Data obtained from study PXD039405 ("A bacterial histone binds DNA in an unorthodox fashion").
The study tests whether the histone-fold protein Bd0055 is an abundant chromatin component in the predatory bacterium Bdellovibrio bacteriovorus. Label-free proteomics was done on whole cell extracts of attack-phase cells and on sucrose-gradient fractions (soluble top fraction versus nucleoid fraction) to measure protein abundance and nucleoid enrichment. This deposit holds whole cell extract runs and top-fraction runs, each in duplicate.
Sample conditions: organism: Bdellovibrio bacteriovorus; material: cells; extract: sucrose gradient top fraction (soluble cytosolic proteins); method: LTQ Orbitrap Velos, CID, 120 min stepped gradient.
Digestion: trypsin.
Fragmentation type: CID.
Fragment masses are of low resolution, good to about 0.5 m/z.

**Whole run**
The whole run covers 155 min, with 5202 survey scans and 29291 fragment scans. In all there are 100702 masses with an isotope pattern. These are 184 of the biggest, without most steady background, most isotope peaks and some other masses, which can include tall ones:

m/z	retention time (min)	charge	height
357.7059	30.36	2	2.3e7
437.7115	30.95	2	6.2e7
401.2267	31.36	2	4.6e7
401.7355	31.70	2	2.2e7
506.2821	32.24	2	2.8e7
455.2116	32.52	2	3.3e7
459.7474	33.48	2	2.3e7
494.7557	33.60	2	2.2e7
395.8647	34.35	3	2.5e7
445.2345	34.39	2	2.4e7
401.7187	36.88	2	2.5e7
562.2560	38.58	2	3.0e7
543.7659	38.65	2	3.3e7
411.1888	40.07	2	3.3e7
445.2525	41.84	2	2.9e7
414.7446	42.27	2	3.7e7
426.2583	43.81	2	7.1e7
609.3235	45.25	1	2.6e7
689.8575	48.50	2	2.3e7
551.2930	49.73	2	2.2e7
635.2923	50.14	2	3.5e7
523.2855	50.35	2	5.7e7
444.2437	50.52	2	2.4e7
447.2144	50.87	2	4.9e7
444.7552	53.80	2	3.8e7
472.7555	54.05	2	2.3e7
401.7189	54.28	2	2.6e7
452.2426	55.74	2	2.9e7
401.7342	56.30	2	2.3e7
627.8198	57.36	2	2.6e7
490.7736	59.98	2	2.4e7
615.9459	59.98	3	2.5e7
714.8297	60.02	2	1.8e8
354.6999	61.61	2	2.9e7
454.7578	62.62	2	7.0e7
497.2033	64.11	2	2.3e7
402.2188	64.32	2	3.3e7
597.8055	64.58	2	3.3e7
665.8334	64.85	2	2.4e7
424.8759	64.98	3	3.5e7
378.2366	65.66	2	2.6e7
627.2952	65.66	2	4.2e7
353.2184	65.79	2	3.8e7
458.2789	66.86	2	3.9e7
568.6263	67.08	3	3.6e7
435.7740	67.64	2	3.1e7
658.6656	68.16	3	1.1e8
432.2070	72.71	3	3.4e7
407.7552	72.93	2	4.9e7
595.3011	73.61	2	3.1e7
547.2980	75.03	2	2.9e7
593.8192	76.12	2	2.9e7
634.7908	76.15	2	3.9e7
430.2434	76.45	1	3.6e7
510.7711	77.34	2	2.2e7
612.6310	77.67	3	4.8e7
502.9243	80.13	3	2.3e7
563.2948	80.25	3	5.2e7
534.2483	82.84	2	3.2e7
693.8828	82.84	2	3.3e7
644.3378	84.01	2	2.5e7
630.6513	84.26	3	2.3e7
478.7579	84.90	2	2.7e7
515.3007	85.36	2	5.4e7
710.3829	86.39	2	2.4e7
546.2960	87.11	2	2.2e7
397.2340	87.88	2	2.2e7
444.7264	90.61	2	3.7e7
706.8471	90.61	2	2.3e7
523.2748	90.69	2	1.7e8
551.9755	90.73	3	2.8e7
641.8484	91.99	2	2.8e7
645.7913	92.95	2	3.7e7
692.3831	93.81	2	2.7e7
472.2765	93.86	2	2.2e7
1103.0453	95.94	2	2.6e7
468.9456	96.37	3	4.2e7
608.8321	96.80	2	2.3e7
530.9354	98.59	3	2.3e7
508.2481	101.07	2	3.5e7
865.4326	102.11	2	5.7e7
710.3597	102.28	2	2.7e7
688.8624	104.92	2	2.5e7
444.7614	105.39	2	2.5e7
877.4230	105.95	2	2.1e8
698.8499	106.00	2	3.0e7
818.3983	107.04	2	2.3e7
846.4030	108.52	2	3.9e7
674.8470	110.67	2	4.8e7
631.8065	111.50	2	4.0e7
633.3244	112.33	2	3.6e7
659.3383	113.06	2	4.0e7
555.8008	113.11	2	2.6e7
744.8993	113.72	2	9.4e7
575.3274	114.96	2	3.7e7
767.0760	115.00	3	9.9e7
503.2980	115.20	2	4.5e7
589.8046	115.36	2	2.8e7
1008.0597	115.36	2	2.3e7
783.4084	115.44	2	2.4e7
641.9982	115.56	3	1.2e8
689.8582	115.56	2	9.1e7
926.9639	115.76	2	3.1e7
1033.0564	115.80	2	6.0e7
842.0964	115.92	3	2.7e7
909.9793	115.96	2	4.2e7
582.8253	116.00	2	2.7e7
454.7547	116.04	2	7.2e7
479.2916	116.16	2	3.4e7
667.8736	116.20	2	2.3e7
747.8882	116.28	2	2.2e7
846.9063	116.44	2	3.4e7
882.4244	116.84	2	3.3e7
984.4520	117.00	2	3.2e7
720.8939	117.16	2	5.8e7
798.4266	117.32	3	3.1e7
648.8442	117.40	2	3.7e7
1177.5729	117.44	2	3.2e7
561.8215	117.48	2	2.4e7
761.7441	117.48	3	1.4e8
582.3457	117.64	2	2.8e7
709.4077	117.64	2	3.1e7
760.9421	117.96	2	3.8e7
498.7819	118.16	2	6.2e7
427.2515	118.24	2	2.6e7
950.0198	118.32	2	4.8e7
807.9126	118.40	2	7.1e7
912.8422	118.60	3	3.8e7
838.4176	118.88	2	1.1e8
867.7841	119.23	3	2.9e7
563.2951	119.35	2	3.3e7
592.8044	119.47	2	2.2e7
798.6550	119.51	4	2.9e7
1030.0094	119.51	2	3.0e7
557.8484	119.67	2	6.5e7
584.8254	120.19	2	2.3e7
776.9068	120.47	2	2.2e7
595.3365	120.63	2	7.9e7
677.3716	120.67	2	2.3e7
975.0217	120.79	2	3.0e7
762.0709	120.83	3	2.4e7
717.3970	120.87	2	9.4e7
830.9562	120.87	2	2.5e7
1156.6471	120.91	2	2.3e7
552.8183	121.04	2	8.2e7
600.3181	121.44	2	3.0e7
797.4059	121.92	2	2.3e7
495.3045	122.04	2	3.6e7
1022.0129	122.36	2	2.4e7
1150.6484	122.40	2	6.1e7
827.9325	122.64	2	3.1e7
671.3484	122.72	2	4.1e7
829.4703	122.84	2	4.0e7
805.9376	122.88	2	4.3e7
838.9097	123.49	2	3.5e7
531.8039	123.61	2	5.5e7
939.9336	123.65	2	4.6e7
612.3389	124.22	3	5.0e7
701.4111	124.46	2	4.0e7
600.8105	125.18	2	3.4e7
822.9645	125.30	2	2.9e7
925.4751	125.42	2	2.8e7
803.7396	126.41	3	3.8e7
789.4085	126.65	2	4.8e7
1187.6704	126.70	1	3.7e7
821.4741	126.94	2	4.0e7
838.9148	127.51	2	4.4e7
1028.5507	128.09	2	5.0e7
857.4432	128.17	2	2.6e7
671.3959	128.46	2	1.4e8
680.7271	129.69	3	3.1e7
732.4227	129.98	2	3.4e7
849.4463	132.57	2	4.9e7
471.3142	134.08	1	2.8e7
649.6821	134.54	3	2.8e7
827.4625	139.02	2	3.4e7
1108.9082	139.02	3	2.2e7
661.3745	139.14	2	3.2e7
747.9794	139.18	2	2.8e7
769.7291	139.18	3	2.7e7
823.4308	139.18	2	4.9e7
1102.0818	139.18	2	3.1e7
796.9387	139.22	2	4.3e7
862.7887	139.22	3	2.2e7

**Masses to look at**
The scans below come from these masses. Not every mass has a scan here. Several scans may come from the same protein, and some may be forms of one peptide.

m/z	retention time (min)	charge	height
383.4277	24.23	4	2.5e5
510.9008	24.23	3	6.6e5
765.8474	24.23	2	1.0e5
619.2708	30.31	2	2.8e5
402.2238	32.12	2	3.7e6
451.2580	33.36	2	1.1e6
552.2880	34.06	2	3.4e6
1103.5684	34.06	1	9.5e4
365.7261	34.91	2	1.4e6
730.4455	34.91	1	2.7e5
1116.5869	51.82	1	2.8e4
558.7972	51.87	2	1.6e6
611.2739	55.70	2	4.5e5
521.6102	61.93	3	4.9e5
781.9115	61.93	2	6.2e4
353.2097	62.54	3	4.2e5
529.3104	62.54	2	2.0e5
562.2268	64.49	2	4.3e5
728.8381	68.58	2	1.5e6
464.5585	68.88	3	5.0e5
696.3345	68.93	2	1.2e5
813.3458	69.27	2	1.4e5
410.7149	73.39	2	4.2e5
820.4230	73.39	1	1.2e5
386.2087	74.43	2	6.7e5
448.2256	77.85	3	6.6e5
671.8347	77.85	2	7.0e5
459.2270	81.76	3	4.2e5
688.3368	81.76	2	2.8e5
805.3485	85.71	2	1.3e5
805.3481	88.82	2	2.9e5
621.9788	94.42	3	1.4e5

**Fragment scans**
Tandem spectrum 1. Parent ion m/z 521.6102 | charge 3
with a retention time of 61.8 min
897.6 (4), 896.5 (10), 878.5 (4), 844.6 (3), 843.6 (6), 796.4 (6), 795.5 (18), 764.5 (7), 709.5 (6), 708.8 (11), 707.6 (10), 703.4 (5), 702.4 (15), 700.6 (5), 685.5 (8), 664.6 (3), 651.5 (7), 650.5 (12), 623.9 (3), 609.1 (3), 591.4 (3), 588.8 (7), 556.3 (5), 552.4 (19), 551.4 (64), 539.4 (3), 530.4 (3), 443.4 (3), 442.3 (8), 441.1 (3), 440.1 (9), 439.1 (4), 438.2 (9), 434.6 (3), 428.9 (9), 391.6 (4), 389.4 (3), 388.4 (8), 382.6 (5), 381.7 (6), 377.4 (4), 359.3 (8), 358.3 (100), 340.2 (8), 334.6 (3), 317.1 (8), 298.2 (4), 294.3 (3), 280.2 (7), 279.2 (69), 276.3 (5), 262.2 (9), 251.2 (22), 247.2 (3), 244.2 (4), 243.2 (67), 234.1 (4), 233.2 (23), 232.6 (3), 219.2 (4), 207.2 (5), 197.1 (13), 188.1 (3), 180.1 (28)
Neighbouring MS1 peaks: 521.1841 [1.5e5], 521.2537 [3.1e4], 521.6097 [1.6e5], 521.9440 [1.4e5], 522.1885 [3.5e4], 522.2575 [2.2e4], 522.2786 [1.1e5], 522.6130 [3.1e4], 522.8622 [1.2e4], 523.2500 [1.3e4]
Putative peptide: KAEINENGGVYAGLK
Conf.: very high
Source protein: Valine--tRNA ligase (valS, Q6MQK8)
Marked peaks:
276.3: y5 2+
388.4: y4
428.9: b8 2+
440.1: y9 2+
442.3: b4
539.4: b5-NH3
551.4: y5
552.4: y5 13C
623.9: b12 2+
650.5: y6
685.5: b6
707.6: y7
764.5: y8
896.5: b9-NH3
897.6: b9-NH3 13C

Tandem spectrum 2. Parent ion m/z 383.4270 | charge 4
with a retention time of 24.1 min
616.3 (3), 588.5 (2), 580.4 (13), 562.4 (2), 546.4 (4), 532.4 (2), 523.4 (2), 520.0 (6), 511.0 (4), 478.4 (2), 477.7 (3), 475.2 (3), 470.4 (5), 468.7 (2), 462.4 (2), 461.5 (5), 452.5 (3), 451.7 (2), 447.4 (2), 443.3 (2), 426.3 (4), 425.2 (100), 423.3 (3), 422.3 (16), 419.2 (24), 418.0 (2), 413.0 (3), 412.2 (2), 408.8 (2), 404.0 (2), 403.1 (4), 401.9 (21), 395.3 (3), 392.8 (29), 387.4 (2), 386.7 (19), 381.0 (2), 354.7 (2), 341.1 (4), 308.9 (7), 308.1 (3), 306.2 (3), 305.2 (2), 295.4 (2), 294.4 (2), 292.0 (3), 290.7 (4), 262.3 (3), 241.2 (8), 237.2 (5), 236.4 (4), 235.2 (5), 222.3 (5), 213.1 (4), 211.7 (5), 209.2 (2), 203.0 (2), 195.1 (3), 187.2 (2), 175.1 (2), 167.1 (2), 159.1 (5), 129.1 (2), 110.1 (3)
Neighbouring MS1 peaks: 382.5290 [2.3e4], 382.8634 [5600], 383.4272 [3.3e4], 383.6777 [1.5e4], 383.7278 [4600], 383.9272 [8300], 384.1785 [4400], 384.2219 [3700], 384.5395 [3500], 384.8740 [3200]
Putative peptide: EEPHVHSVGHC[Carbamidomethyl]SR
Conf.: very high
Source protein: Valine--tRNA ligase (valS, Q6MQK8)
Marked peaks:
110.1: Imm-H
241.2: b2-H2O
386.7: y10-H2O 3+
392.8: y10 3+ or y7-H2O 2+
401.9: y7 2+
422.3: y3
423.3: y3 13C
425.2: y11 3+
616.3: y5

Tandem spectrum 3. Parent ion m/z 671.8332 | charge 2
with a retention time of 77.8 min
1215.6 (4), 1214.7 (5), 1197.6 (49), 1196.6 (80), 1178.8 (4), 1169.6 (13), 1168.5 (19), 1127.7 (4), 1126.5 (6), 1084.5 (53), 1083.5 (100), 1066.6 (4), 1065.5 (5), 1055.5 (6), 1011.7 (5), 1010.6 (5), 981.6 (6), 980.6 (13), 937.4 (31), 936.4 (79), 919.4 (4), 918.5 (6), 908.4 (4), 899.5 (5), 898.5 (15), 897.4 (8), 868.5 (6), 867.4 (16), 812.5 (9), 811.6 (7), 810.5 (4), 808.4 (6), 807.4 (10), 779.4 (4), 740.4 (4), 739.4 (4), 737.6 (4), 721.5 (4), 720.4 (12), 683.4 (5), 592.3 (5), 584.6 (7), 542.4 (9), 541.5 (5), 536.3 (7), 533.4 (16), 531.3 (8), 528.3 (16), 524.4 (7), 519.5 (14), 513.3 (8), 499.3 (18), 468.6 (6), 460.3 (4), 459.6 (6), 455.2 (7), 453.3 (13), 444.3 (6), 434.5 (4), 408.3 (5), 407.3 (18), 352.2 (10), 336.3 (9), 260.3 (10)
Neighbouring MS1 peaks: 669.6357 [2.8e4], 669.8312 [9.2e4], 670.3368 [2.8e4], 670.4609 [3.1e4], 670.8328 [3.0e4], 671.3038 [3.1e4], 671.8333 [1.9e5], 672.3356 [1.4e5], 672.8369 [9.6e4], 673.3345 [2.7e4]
Putative peptide: SETGREFEFIK
Conf.: very high
Source protein: Flagellar assembly protein FliH (fliH, Q6MHY2)
Marked peaks:
260.3: y2
407.3: y3
408.3: y3 13C
513.3: y8 2+ or b5-H2O
531.3: b5
536.3: y4
542.4: b9 2+
683.4: y5
779.4: a7
807.4: b7
808.4: b7 13C
812.5: y6
908.4: a8
918.5: b8-H2O
936.4: b8
937.4: b8 13C
1055.5: a9
1065.5: b9-H2O
1083.5: b9
1084.5: b9 13C
1196.6: b10
1197.6: b10 13C

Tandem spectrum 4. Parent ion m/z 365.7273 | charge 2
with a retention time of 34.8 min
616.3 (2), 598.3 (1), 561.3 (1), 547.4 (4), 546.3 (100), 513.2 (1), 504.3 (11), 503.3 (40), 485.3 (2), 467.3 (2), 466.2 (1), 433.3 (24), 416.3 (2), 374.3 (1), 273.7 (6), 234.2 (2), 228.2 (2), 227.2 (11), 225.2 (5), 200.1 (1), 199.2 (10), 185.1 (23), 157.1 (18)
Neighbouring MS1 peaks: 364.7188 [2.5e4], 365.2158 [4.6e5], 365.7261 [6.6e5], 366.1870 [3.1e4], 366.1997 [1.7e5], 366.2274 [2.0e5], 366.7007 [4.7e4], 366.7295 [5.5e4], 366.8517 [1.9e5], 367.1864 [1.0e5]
Putative peptide: ALLAQSK
Conf.: high
Source protein: Valine--tRNA ligase (valS, Q6MQK8)
Marked peaks:
157.1: a2
185.1: b2
234.2: y2
273.7: y5 2+
416.3: y4-NH3
433.3: y4
546.3: y5
547.4: y5 13C

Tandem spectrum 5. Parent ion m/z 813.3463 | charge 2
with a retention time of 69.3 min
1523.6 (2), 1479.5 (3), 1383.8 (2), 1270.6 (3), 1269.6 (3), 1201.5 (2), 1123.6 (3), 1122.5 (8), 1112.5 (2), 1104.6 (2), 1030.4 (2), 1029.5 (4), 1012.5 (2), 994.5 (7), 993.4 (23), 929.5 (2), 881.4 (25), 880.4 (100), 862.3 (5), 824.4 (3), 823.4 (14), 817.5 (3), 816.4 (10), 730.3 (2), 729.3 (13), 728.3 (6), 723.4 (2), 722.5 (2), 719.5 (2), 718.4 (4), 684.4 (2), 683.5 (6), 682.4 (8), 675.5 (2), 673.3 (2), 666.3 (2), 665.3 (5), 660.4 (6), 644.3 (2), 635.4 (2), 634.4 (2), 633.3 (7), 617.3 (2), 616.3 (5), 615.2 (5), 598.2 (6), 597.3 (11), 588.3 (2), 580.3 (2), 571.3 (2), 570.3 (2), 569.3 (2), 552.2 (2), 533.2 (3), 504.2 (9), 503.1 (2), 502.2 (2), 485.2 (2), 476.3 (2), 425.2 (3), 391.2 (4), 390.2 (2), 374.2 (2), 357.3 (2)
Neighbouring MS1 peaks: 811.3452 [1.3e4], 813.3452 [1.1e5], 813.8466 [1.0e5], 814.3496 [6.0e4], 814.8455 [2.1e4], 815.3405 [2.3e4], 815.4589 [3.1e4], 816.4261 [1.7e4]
Putative peptide: LENM[Oxidation]EIGPEGDM[Oxidation]MK
Conf.: low
Could also be: LENM[Oxidation]EIGPEGDMM[Oxidation]K, low
Source protein: Valine--tRNA ligase (valS, Q6MQK8)
Marked peaks under the best match:
425.2: y3
504.2: b4
597.3: y5
615.2: b5-H2O
616.3: b5-NH3
617.3: b5-NH3 13C
633.3: b5
634.4: b5 13C
718.4: a6
728.3: b6-H2O
729.3: b6-NH3
730.3: b6-NH3 13C
823.4: y7
824.4: y7 13C
862.3: y8-H2O
880.4: y8
881.4: y8 13C
993.4: y9
994.5: y9 13C
1029.5: b9
1030.4: b9 13C
1122.5: y10
1123.6: y10 13C
1201.5: b11
1269.6: y11
1270.6: y11 13C
1479.5: b13

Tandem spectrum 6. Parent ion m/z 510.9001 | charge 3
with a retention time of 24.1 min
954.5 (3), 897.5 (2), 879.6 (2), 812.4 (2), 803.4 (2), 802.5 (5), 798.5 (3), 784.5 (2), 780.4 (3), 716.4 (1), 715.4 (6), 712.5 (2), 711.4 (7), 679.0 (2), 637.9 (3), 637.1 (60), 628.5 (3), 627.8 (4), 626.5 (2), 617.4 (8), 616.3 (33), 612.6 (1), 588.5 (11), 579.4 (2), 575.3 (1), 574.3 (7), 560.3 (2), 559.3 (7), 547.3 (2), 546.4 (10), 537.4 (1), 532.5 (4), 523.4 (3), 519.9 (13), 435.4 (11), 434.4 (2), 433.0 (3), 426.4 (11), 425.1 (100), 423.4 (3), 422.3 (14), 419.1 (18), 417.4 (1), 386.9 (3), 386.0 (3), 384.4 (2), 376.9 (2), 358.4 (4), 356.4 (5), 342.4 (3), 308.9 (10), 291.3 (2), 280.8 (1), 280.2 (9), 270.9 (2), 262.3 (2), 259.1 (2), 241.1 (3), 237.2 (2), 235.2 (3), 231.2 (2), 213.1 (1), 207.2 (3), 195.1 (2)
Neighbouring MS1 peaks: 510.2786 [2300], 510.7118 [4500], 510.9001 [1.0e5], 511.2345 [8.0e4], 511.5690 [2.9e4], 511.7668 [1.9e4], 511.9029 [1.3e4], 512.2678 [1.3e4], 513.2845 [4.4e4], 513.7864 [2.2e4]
The same neutral mass as scan 2, in a different charge state and at about the same time. Recurring here: that scan's y3, y5 and y11 3+.
Putative peptide: EEPHVHSVGHC[Carbamidomethyl]SR
Conf.: very high
Source protein: Valine--tRNA ligase (valS, Q6MQK8)
Marked peaks:
241.1: b2-H2O
280.2: y4 2+
308.9: y5 2+
358.4: y6 2+
419.1: y11-H2O 3+
422.3: y3
423.4: y3 13C
425.1: y11 3+
519.9: y9 2+
546.4: b10-H2O 2+
559.3: y4
560.3: y4 13C
574.3: b5-H2O
575.3: b5-H2O 13C
579.4: y10-H2O 2+
588.5: y10 2+
616.3: y5
617.4: y5 13C
637.1: y11 2+
679.0: b12 2+
711.4: b6-H2O
712.5: b6-H2O 13C
715.4: y6
716.4: y6 13C
798.5: b7-H2O
802.5: y7
803.4: y7 13C
954.5: b9-H2O

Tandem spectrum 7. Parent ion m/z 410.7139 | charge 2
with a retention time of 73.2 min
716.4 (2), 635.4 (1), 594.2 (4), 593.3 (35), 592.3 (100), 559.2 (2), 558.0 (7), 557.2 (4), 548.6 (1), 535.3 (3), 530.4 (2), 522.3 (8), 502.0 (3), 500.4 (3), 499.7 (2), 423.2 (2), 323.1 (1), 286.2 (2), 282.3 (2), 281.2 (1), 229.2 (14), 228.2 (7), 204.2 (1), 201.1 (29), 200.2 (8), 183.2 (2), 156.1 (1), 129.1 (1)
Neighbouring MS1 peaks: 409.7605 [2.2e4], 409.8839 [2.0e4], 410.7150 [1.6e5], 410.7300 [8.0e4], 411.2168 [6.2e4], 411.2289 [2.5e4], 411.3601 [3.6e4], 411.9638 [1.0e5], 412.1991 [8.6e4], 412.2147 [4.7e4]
Putative peptide: DIGMLSGK
Conf.: high
Source protein: Valine--tRNA ligase (valS, Q6MQK8)
Marked peaks:
201.1: a2
204.2: y2
229.2: b2
286.2: b3
535.3: y5
592.3: y6
593.3: y6 13C

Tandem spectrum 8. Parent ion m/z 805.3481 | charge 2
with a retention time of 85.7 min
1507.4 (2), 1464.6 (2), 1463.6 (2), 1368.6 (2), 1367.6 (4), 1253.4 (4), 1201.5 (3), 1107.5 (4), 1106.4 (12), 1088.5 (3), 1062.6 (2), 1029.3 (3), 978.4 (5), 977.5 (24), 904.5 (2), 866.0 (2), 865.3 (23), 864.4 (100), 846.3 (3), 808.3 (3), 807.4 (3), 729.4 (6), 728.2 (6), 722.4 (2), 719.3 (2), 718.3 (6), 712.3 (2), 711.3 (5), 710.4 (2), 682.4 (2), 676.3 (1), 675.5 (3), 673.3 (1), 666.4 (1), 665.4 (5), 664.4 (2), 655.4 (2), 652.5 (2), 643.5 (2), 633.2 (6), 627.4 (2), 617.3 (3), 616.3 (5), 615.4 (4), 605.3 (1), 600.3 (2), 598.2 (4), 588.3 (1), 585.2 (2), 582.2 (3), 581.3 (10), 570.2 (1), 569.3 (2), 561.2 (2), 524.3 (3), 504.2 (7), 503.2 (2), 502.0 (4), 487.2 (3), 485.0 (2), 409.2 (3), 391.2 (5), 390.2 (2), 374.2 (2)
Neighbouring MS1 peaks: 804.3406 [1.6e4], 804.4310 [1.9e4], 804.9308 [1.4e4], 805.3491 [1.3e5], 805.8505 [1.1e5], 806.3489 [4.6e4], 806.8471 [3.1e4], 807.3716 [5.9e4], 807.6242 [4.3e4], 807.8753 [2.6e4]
Putative peptide: LENM[Oxidation]EIGPEGDMMK
Conf.: very high
Source protein: Valine--tRNA ligase (valS, Q6MQK8)
Marked peaks:
391.2: y3-H2O
409.2: y3
487.2: b4-NH3
504.2: b4
524.3: y4
581.3: y5
582.2: y5 13C
615.4: b5-H2O
616.3: b5-NH3
633.2: b5
718.3: a6
728.2: b6-H2O
729.4: b6-NH3
807.4: y7
846.3: y8-H2O
864.4: y8
865.3: y8 13C
977.5: y9
978.4: y9 13C
1088.5: y10-H2O
1106.4: y10
1107.5: y10 13C
1201.5: b11
1253.4: y11
1367.6: y12
1368.6: y12 13C
1463.6: b13
1464.6: b13 13C

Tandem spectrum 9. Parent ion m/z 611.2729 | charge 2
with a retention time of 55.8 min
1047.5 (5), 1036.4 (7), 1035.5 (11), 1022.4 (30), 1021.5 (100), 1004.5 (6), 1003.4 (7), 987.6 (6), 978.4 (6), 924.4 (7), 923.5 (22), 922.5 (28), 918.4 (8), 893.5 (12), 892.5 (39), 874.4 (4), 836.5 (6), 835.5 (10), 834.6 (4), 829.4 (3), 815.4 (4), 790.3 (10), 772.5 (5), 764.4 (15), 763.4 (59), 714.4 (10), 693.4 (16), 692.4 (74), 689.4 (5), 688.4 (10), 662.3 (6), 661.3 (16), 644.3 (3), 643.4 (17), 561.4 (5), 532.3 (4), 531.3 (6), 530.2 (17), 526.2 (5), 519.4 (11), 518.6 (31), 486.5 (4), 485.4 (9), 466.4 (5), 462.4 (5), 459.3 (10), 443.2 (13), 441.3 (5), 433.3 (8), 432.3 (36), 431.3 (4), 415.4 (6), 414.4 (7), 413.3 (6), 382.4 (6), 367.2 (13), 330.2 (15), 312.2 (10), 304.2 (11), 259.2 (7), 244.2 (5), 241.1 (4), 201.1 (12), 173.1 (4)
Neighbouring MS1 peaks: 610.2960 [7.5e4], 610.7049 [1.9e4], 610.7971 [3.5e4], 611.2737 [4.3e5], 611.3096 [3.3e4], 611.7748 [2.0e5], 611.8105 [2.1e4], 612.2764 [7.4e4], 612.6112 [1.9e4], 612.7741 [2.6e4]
Putative peptide: TVEEAMEQER
Conf.: very high
Source protein: Valine--tRNA ligase (valS, Q6MQK8)
Marked peaks:
173.1: a2
201.1: b2
304.2: y2
312.2: b3-H2O
330.2: b3
382.4: y6 2+
414.4: y3-H2O
431.3: a4
432.3: y3
433.3: y3 13C
441.3: b4-H2O
459.3: b4
530.2: b5
531.3: b5 13C
561.4: y4
643.4: b6-H2O
644.3: b6-H2O 13C
661.3: b6
662.3: b6 13C
692.4: y5
693.4: y5 13C
763.4: y6
764.4: y6 13C
772.5: b7-H2O
790.3: b7
874.4: y7-H2O
892.5: y7
893.5: y7 13C
918.4: b8
1003.4: y8-H2O
1021.5: y8
1022.4: y8 13C
1047.5: b9

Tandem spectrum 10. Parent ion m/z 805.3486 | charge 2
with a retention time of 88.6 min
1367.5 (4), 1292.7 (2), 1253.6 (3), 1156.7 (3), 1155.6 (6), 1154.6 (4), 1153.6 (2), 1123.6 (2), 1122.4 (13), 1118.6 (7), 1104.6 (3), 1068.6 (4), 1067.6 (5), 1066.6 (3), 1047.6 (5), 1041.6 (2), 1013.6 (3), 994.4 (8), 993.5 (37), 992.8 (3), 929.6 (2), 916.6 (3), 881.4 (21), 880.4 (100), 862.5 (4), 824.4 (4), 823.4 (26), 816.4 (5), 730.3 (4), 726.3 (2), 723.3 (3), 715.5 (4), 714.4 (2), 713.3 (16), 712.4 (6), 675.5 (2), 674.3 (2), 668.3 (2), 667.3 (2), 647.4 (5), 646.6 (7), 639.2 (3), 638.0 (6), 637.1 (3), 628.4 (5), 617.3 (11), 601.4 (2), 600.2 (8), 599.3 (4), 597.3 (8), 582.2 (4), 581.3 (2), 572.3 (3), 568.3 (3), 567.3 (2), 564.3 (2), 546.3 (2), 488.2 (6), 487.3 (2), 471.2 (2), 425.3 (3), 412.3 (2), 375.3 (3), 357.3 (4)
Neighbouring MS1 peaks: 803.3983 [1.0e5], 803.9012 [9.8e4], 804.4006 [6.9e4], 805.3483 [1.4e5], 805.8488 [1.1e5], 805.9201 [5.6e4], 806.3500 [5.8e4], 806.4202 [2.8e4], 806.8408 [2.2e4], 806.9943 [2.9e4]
Putative peptide: LENMEIGPEGDM[Oxidation]MK
Conf.: low
Could also be: LENMEIGPEGDMM[Oxidation]K, low
Source protein: Valine--tRNA ligase (valS, Q6MQK8)
Marked peaks under the best match:
357.3: b3
412.3: y7 2+
425.3: y3
471.2: b4-NH3
488.2: b4
597.3: y5
599.3: b5-H2O
600.2: b5-NH3
601.4: b5-NH3 13C
617.3: b5
712.4: b6-H2O
713.3: b6-NH3
714.4: b6-NH3 13C
726.3: y6
730.3: b6
823.4: y7
824.4: y7 13C
880.4: y8
881.4: y8 13C
993.5: y9
994.4: y9 13C
1013.6: b9
1104.6: y10-H2O
1122.4: y10
1123.6: y10 13C
1253.6: y11
1367.5: y12

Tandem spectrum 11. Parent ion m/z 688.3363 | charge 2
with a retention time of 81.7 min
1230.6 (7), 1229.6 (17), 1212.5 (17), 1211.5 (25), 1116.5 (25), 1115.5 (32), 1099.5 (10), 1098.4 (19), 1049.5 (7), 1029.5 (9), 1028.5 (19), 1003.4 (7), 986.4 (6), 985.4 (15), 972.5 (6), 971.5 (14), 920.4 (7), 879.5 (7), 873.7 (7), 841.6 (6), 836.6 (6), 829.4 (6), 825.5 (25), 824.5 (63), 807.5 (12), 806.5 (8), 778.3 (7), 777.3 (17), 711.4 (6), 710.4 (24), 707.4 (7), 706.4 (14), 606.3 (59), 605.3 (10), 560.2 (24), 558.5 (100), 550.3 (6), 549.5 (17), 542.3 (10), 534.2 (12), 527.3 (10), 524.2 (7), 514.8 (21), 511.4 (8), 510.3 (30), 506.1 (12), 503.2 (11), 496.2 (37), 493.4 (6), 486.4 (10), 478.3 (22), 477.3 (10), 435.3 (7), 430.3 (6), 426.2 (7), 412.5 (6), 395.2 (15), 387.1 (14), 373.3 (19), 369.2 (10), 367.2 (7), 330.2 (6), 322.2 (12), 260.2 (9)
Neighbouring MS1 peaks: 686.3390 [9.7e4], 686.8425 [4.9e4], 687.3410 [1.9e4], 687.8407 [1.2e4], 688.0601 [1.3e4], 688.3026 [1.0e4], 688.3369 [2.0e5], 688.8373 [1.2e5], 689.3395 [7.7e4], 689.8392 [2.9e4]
Putative peptide: EMSGFNEAHLLK
Conf.: very high
Source protein: Flagellar assembly protein FliH (fliH, Q6MHY2)
Marked peaks:
260.2: y2
330.2: b3-H2O
373.3: y3
387.1: b4-H2O
486.4: y8 2+
510.3: y4
511.4: y4 13C
514.8: y9 2+
524.2: a5
534.2: b5-H2O
558.5: y10 2+
606.3: b11-H2O 2+
710.4: y6
711.4: y6 13C
777.3: b7-H2O
806.5: y7-H2O
824.5: y7
825.5: y7 13C
971.5: y8
972.5: y8 13C
985.4: b9-H2O
1003.4: b9
1028.5: y9
1029.5: y9 13C
1098.4: b10-H2O
1115.5: y10
1211.5: b11-H2O
1229.6: b11
1230.6: b11 13C

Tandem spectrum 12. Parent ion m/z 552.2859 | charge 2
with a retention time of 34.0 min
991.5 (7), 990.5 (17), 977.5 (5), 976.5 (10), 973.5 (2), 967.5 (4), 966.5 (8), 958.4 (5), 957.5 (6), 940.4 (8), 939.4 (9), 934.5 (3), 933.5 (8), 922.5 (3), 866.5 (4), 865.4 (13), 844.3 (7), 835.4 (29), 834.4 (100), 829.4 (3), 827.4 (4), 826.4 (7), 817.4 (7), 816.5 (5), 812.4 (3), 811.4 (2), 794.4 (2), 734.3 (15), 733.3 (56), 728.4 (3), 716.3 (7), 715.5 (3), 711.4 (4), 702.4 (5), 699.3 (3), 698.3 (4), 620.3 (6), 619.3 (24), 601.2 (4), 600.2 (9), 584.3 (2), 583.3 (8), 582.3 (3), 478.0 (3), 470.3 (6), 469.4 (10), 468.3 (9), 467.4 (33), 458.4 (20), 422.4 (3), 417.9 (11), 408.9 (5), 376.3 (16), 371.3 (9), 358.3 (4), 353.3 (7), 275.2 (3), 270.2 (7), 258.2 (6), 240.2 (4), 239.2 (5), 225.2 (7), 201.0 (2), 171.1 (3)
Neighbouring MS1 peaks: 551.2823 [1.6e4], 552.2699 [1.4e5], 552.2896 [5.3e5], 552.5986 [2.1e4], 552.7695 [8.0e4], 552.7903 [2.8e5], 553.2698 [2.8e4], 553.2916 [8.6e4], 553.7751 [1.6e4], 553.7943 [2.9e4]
Putative peptide: LGVTNDQTQK
Conf.: very high
Source protein: Valine--tRNA ligase (valS, Q6MQK8)
Marked peaks:
171.1: b2
258.2: y2-NH3
270.2: b3
275.2: y2
353.3: b4-H2O
371.3: b4
376.3: y3
417.9: y7 2+
458.4: y8-H2O 2+
467.4: y8 2+
582.3: b6-H2O
583.3: b6-NH3
584.3: b6-NH3 13C
600.2: b6
619.3: y5
620.3: y5 13C
711.4: b7-NH3
716.3: y6-NH3
728.4: b7
733.3: y6
734.3: y6 13C
811.4: b8-H2O
812.4: b8-NH3
816.5: y7-H2O
817.4: y7-NH3
829.4: b8
834.4: y7
835.4: y7 13C
933.5: y8
934.5: y8 13C
939.4: b9-H2O
957.5: b9
973.5: y9-NH3
990.5: y9
991.5: y9 13C

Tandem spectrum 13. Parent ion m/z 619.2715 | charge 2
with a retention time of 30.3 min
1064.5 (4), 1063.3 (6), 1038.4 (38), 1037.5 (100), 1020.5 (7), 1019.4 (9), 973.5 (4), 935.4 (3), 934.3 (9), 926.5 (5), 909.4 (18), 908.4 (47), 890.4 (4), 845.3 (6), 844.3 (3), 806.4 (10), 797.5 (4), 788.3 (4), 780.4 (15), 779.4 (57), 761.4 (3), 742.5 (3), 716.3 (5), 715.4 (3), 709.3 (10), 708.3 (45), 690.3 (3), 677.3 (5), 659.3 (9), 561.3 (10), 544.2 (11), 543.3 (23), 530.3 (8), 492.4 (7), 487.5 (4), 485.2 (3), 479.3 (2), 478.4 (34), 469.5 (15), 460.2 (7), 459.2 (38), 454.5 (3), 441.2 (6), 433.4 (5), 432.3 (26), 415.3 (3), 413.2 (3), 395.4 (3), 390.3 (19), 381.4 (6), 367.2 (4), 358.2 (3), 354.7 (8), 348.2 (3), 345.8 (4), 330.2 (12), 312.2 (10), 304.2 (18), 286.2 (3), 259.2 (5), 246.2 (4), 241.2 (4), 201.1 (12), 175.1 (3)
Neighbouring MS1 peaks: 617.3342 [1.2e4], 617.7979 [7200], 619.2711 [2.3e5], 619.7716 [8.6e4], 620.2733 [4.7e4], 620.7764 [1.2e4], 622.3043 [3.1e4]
Against scan 9, this peptide measures about 16.00 Da heavier. The peaks in common include scan 9's b2, b3, b4, b5, y2, y3 and y4. Shifted by that mass: scan 9's b6 to 677.3, b7 to 806.4, b8 to 934.3, b9 to 1063.3, y5 to 708.3.
Putative peptide: TVEEAM[Oxidation]EQER
Conf.: very high
Source protein: Valine--tRNA ligase (valS, Q6MQK8)
Marked peaks:
175.1: y1
201.1: b2
286.2: y2-H2O
304.2: y2
312.2: b3-H2O
330.2: b3
354.7: y5 2+
390.3: y6 2+
415.3: y3-NH3
432.3: y3
433.4: y3 13C
441.2: b4-H2O
459.2: b4
460.2: b4 13C
530.3: b5
543.3: y4-H2O
561.3: y4
659.3: b6-H2O
677.3: b6
690.3: y5-H2O
708.3: y5
709.3: y5 13C
761.4: y6-H2O
779.4: y6
780.4: y6 13C
788.3: b7-H2O
806.4: b7
890.4: y7-H2O
908.4: y7
909.4: y7 13C
934.3: b8
935.4: b8 13C
1019.4: y8-H2O
1037.5: y8
1038.4: y8 13C
1063.3: b9

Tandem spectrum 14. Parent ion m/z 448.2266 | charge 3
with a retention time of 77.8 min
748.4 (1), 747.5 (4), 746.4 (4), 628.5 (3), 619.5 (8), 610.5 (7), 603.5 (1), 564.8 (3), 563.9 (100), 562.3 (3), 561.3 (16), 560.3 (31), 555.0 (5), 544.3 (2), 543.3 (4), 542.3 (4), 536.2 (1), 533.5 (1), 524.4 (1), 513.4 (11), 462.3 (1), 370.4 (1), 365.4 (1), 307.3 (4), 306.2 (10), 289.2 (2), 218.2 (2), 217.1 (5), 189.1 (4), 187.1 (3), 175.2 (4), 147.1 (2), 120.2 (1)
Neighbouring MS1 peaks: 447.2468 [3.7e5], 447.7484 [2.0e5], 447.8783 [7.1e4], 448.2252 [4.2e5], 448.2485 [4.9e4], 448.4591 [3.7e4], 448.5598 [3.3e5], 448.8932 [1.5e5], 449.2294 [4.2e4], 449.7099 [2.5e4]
Putative peptide: SETGREFEFIK
Conf.: very high
Source protein: Flagellar assembly protein FliH (fliH, Q6MHY2)
Marked peaks:
189.1: a2
217.1: b2
513.4: y8 2+
542.3: b9 2+
555.0: y9-H2O 2+
563.9: y9 2+
619.5: y10-H2O 2+
628.5: y10 2+

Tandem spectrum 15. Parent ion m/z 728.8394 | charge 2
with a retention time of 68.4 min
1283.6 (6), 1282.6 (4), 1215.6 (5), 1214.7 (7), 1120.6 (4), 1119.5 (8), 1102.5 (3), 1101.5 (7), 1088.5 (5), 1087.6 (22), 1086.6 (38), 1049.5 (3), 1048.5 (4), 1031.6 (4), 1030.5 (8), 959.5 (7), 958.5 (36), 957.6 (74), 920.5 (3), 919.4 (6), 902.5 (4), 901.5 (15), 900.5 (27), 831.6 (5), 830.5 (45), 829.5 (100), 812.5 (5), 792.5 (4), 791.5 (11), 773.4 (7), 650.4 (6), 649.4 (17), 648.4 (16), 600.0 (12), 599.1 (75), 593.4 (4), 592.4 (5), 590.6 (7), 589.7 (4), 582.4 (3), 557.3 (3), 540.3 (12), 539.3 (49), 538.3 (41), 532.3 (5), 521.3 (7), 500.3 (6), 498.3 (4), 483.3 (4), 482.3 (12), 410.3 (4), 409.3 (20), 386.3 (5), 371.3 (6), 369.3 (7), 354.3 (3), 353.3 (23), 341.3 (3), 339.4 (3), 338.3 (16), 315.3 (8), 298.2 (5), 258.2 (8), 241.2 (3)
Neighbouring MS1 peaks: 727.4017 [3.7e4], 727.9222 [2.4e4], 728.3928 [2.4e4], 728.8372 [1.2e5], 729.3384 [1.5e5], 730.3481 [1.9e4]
Putative peptide: EIQEGAYQEAYR
Conf.: very high
Source protein: Flagellar assembly protein FliH (fliH, Q6MHY2)
Marked peaks:
338.3: y2
353.3: b3-H2O
371.3: b3
409.3: y3
410.3: y3 13C
482.3: b4-H2O
500.3: b4
521.3: y4-NH3
538.3: y4
539.3: b5-H2O
557.3: b5
599.1: y10-H2O 2+
648.4: y5-H2O
649.4: y5-NH3
650.4: y5-NH3 13C
773.4: b7-H2O
791.5: b7
792.5: b7 13C
812.5: y6-NH3
829.5: y6
830.5: y6 13C
900.5: y7
919.4: b8
920.5: b8 13C
957.6: y8
958.5: y8 13C
1030.5: b9-H2O
1048.5: b9
1049.5: b9 13C
1086.6: y9
1087.6: y9 13C
1101.5: b10-H2O
1119.5: b10
1120.6: b10 13C
1214.7: y10
1215.6: y10 13C
1282.6: b11

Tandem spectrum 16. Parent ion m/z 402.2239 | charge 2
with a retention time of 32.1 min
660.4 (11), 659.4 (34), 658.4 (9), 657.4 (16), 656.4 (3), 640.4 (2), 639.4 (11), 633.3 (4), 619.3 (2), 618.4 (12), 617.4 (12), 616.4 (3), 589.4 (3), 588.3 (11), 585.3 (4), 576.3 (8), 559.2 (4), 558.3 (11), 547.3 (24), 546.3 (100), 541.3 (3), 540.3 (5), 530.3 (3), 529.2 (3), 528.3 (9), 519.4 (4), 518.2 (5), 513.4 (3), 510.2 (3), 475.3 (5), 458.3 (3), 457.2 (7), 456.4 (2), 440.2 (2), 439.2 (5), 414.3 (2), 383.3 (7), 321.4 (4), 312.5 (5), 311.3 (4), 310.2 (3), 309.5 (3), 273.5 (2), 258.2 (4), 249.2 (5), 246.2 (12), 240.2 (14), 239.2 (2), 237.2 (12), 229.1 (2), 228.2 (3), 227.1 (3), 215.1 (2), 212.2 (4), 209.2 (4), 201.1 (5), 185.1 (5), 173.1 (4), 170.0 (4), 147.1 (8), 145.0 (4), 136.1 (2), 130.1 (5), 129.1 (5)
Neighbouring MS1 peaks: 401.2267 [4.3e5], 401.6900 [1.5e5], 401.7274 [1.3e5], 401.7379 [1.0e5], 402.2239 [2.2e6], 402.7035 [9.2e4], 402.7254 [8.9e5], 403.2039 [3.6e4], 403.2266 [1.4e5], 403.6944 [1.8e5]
Putative peptide: GSLYHVK
Conf.: very high
Source protein: Valine--tRNA ligase (valS, Q6MQK8)
Marked peaks:
129.1: y1-H2O
136.1: Imm-Y
145.0: b2
147.1: y1
228.2: y2-H2O
240.2: b3-H2O
246.2: y2
258.2: b3
383.3: y3
528.3: y4-H2O
540.3: b5-H2O
546.3: y4
547.3: y4 13C
558.3: b5
559.2: b5 13C
639.4: b6-H2O
640.4: b6-H2O 13C
657.4: b6
658.4: b6 13C
659.4: y5
660.4: y5 13C

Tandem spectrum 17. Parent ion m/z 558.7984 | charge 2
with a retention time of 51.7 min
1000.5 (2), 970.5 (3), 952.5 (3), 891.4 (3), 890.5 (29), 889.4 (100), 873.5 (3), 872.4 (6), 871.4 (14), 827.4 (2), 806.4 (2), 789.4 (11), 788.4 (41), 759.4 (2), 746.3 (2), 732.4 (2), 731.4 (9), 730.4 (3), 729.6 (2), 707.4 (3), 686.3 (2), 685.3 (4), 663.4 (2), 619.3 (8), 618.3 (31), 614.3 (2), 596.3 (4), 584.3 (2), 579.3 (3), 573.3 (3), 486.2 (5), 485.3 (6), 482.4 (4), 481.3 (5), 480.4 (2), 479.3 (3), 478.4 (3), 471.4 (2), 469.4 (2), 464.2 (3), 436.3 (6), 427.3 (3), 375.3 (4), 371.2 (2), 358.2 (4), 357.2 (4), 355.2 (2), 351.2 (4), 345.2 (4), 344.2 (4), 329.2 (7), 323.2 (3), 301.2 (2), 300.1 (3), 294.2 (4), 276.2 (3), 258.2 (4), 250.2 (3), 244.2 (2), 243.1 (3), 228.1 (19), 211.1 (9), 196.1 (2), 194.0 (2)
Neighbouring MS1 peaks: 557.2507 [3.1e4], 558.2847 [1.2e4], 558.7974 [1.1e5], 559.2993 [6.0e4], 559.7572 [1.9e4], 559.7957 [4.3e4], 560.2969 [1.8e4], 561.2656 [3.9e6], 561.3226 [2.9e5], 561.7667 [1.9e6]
Putative peptide: VQTGIDQVEK
Conf.: very high
Source protein: Flagellar assembly protein FliH (fliH, Q6MHY2)
Marked peaks:
211.1: b2-NH3
228.1: b2
258.2: y2-H2O
276.2: y2
329.2: b3
375.3: y3
481.3: b5-H2O
485.3: y4-H2O
596.3: b6-H2O
614.3: b6
618.3: y5
619.3: y5 13C
731.4: y6
732.4: y6 13C
788.4: y7
789.4: y7 13C
871.4: y8-H2O
889.4: y8
890.5: y8 13C
952.5: b9-H2O
970.5: b9
1000.5: y9-NH3

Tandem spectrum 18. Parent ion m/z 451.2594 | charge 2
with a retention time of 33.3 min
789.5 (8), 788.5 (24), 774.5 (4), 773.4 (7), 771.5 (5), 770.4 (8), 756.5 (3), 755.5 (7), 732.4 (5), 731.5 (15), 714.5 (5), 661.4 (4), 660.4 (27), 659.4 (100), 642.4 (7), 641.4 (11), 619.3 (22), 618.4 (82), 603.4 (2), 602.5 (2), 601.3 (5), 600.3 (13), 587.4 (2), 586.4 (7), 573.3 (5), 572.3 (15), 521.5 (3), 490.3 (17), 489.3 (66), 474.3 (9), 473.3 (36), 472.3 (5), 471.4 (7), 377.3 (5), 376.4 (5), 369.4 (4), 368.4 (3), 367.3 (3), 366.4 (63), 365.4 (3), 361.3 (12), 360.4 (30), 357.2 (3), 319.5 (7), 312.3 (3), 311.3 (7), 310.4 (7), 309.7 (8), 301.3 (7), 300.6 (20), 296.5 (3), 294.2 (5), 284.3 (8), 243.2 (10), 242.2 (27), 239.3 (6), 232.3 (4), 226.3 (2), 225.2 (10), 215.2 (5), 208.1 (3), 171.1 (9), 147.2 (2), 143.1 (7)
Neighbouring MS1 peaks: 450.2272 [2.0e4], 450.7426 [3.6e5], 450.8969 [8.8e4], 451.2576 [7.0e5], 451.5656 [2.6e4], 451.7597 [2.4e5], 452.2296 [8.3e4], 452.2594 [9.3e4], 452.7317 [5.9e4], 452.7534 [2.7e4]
Putative peptide: LGLEEGRK
Conf.: very high
Source protein: Flagellar assembly protein FliH (fliH, Q6MHY2)
Marked peaks:
143.1: a2
147.2: y1
171.1: b2
284.3: b3
360.4: y3
366.4: y6 2+
471.4: y4-H2O
489.3: y4
490.3: y4 13C
600.3: y5-H2O
618.4: y5
619.3: y5 13C
714.5: y6-NH3
731.5: y6
732.4: y6 13C
755.5: b7
756.5: b7 13C
770.4: y7-H2O
788.5: y7
789.5: y7 13C

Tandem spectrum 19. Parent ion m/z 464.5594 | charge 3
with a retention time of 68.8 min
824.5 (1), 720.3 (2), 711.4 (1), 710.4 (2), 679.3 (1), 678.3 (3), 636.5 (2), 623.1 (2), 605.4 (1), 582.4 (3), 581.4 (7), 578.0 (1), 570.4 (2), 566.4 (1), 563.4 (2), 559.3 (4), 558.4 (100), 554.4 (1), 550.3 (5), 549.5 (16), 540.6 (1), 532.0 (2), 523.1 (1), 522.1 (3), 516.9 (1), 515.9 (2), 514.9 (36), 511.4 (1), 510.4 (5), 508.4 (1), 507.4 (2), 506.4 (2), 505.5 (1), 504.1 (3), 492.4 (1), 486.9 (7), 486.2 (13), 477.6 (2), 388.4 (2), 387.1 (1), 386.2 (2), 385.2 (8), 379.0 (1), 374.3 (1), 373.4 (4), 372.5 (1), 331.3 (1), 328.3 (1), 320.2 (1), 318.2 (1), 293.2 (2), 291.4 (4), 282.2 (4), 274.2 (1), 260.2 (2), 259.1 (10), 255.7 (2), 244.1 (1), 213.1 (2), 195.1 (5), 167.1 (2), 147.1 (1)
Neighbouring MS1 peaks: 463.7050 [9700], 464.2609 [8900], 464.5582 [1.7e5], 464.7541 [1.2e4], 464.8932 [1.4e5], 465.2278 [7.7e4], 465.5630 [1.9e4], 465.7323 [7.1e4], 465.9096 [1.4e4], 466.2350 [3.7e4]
Against scan 11, this peptide measures about 16.00 Da heavier. Shared peaks include scan 11's y3, y4, y8 2+, y9 2+ and y10 2+.
Putative peptide: EM[Oxidation]SGFNEAHLLK
Conf.: very high
Source protein: Flagellar assembly protein FliH (fliH, Q6MHY2)
Marked peaks:
255.7: y4 2+
259.1: b2-H2O
291.4: y5 2+
373.4: y3
374.3: y3 13C
486.2: y8 2+
510.4: y4
511.4: y4 13C
514.9: y9 2+
549.5: y10-H2O 2+
558.4: y10 2+
581.4: y5
582.4: y5 13C

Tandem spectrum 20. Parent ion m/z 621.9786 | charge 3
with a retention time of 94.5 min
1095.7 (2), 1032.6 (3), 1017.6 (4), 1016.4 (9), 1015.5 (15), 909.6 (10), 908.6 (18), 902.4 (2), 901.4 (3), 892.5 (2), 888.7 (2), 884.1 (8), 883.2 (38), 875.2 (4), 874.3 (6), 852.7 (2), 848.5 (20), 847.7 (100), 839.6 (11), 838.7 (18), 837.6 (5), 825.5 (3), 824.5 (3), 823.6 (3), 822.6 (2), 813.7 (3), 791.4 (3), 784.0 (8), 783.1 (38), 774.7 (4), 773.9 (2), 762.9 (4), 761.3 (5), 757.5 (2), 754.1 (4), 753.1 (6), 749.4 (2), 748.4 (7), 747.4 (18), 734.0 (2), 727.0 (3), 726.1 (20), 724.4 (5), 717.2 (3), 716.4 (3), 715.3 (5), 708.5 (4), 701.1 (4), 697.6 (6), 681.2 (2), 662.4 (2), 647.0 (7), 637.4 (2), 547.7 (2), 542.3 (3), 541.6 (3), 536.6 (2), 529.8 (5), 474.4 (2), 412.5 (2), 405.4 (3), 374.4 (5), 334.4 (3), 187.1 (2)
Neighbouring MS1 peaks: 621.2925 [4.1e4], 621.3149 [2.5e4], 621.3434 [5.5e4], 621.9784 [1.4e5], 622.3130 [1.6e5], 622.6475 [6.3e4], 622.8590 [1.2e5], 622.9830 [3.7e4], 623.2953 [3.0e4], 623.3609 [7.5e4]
Putative peptide: VAENGTIRFEPESWTK
Conf.: high
Source protein: Valine--tRNA ligase (valS, Q6MQK8)
Marked peaks:
647.0: y10 2+
726.1: y12 2+
747.4: y6
748.4: y6 13C
783.1: y13 2+
838.7: y14-H2O 2+ or y14-NH3 2+
847.7: y14 2+
883.2: y15 2+

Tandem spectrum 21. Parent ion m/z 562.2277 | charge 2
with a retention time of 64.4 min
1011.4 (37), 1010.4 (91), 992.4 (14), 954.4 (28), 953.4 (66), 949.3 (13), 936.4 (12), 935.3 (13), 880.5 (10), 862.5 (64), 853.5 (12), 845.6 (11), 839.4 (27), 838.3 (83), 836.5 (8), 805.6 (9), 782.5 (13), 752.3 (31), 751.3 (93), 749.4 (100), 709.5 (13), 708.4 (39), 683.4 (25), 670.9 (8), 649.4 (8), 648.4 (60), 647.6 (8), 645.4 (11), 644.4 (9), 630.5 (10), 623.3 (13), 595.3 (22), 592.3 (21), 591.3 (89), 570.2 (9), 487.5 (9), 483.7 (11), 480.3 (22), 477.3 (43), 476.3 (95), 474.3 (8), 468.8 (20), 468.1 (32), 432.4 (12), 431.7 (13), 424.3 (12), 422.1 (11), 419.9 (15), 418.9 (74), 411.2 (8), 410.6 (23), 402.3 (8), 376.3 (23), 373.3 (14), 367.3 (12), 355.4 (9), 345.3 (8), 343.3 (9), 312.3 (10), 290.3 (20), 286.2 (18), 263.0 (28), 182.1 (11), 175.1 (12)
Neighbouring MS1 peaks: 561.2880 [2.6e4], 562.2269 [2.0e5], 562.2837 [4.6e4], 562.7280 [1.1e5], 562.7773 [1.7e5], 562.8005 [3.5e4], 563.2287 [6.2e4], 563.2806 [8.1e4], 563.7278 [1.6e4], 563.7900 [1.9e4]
Putative peptide: LGDSC[Carbamidomethyl]DWDR
Conf.: very high
Source protein: Valine--tRNA ligase (valS, Q6MQK8)
Marked peaks:
175.1: y1
286.2: b3
290.3: y2
345.3: a4
373.3: b4
376.3: y5 2+
476.3: y3
591.3: y4
592.3: y4 13C
648.4: b6
649.4: b6 13C
751.3: y5
752.3: y5 13C
838.3: y6
839.4: y6 13C
949.3: b8
953.4: y7
954.4: y7 13C
992.4: y8-H2O
1010.4: y8
1011.4: y8 13C

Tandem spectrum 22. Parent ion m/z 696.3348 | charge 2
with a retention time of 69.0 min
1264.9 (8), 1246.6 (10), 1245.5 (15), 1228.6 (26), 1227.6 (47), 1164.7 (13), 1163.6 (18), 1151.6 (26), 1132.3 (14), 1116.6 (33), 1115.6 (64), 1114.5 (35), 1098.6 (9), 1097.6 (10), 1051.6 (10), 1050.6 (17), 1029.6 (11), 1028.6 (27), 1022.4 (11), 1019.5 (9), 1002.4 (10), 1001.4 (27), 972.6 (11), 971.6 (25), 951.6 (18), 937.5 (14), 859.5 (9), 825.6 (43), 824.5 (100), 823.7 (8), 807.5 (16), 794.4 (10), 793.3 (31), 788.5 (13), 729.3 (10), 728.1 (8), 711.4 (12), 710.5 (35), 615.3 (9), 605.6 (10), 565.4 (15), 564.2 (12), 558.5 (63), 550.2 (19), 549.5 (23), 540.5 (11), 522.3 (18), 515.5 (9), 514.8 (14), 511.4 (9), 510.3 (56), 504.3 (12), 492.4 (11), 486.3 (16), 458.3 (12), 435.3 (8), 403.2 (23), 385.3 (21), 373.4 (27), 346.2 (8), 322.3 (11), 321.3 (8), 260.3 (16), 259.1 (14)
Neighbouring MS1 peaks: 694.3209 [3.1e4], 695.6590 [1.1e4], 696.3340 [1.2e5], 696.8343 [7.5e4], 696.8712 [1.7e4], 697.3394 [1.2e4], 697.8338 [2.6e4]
The same neutral mass as scan 19, in a different charge state and at about the same time. Shared peaks include that scan's y3, y4, y8 2+ and y10 2+.
Putative peptide: EM[Oxidation]SGFNEAHLLK
Conf.: very high
Source protein: Flagellar assembly protein FliH (fliH, Q6MHY2)
Marked peaks:
259.1: b2-H2O
260.3: y2
346.2: b3-H2O
373.4: y3
403.2: b4-H2O
486.3: y8 2+
492.4: y4-H2O
510.3: y4
511.4: y4 13C
550.2: b5-H2O
558.5: y10 2+
710.5: y6
711.4: y6 13C
793.3: b7-H2O
794.4: b7-H2O 13C
807.5: y7-NH3
824.5: y7
825.6: y7 13C
971.6: y8
972.6: y8 13C
1001.4: b9-H2O
1019.5: b9
1028.6: y9
1029.6: y9 13C
1097.6: y10-H2O
1098.6: y10-H2O 13C
1114.5: b10-H2O
1115.6: y10
1116.6: y10 13C
1227.6: b11-H2O
1245.5: b11
1246.6: b11 13C

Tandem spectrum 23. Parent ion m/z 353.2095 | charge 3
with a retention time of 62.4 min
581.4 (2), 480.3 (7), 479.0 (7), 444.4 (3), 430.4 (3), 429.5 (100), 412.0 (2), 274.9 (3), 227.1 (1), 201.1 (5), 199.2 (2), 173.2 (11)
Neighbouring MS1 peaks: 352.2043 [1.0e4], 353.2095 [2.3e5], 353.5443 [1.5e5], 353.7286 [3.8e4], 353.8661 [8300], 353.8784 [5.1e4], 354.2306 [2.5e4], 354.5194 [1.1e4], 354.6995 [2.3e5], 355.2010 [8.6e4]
Putative peptide: TVYIHGLVR
Conf.: very high
Source protein: Valine--tRNA ligase (valS, Q6MQK8)
Marked peaks:
173.2: a2
201.1: b2
429.5: y7 2+
444.4: y4
479.0: y8 2+
581.4: y5

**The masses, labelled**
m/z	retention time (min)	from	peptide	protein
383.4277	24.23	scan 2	EEPHVHSVGHC[Carbamidomethyl]SR	valS
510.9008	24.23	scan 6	EEPHVHSVGHC[Carbamidomethyl]SR	valS
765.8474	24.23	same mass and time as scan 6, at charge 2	EEPHVHSVGHC[Carbamidomethyl]SR	valS
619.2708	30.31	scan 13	TVEEAM[Oxidation]EQER	valS
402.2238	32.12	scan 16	GSLYHVK	valS
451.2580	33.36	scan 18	LGLEEGRK	fliH
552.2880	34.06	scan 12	LGVTNDQTQK	valS
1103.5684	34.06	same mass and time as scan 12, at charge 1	LGVTNDQTQK	valS
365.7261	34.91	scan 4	ALLAQSK	valS
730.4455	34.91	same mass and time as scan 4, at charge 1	ALLAQSK	valS
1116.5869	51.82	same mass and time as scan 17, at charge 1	VQTGIDQVEK	fliH
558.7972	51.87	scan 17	VQTGIDQVEK	fliH
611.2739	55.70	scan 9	TVEEAMEQER	valS
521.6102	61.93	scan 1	KAEINENGGVYAGLK	valS
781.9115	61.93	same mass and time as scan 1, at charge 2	KAEINENGGVYAGLK	valS
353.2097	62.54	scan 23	TVYIHGLVR	valS
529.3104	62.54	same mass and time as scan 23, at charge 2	TVYIHGLVR	valS
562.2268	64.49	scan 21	LGDSC[Carbamidomethyl]DWDR	valS
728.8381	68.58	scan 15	EIQEGAYQEAYR	fliH
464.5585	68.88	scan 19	EM[Oxidation]SGFNEAHLLK	fliH
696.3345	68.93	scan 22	EM[Oxidation]SGFNEAHLLK	fliH
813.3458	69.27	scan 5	LENM[Oxidation]EIGPEGDM[Oxidation]MK (site uncertain)	valS
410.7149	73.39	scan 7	DIGMLSGK	valS
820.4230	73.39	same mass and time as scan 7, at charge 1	DIGMLSGK	valS
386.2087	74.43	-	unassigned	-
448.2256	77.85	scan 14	SETGREFEFIK	fliH
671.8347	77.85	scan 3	SETGREFEFIK	fliH
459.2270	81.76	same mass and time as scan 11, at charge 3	EMSGFNEAHLLK	fliH
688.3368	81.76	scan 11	EMSGFNEAHLLK	fliH
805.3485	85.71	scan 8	LENM[Oxidation]EIGPEGDMMK	valS
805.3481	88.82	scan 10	LENMEIGPEGDM[Oxidation]MK (site uncertain)	valS
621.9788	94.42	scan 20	VAENGTIRFEPESWTK	valS

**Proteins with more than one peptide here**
- Scans 1, 2, 4, 5, 6, 7, 8, 9, 10, 12, 13, 16, 20, 21 and 23: 11 peptides of Valine--tRNA ligase (valS, Q6MQK8). These scans cover residues 137-145, 200-206, 303-317, 338-350, 377-392, 513-521, 628-637, 768-777, 792-805, 847-854 and 874-880 of its 894 residues.
- Scans 3, 11, 14, 15, 17, 18, 19 and 22: 5 peptides of Flagellar assembly protein FliH (fliH, Q6MHY2). These scans cover residues 58-67, 84-103, 133-144 and 199-209 of its 261 residues.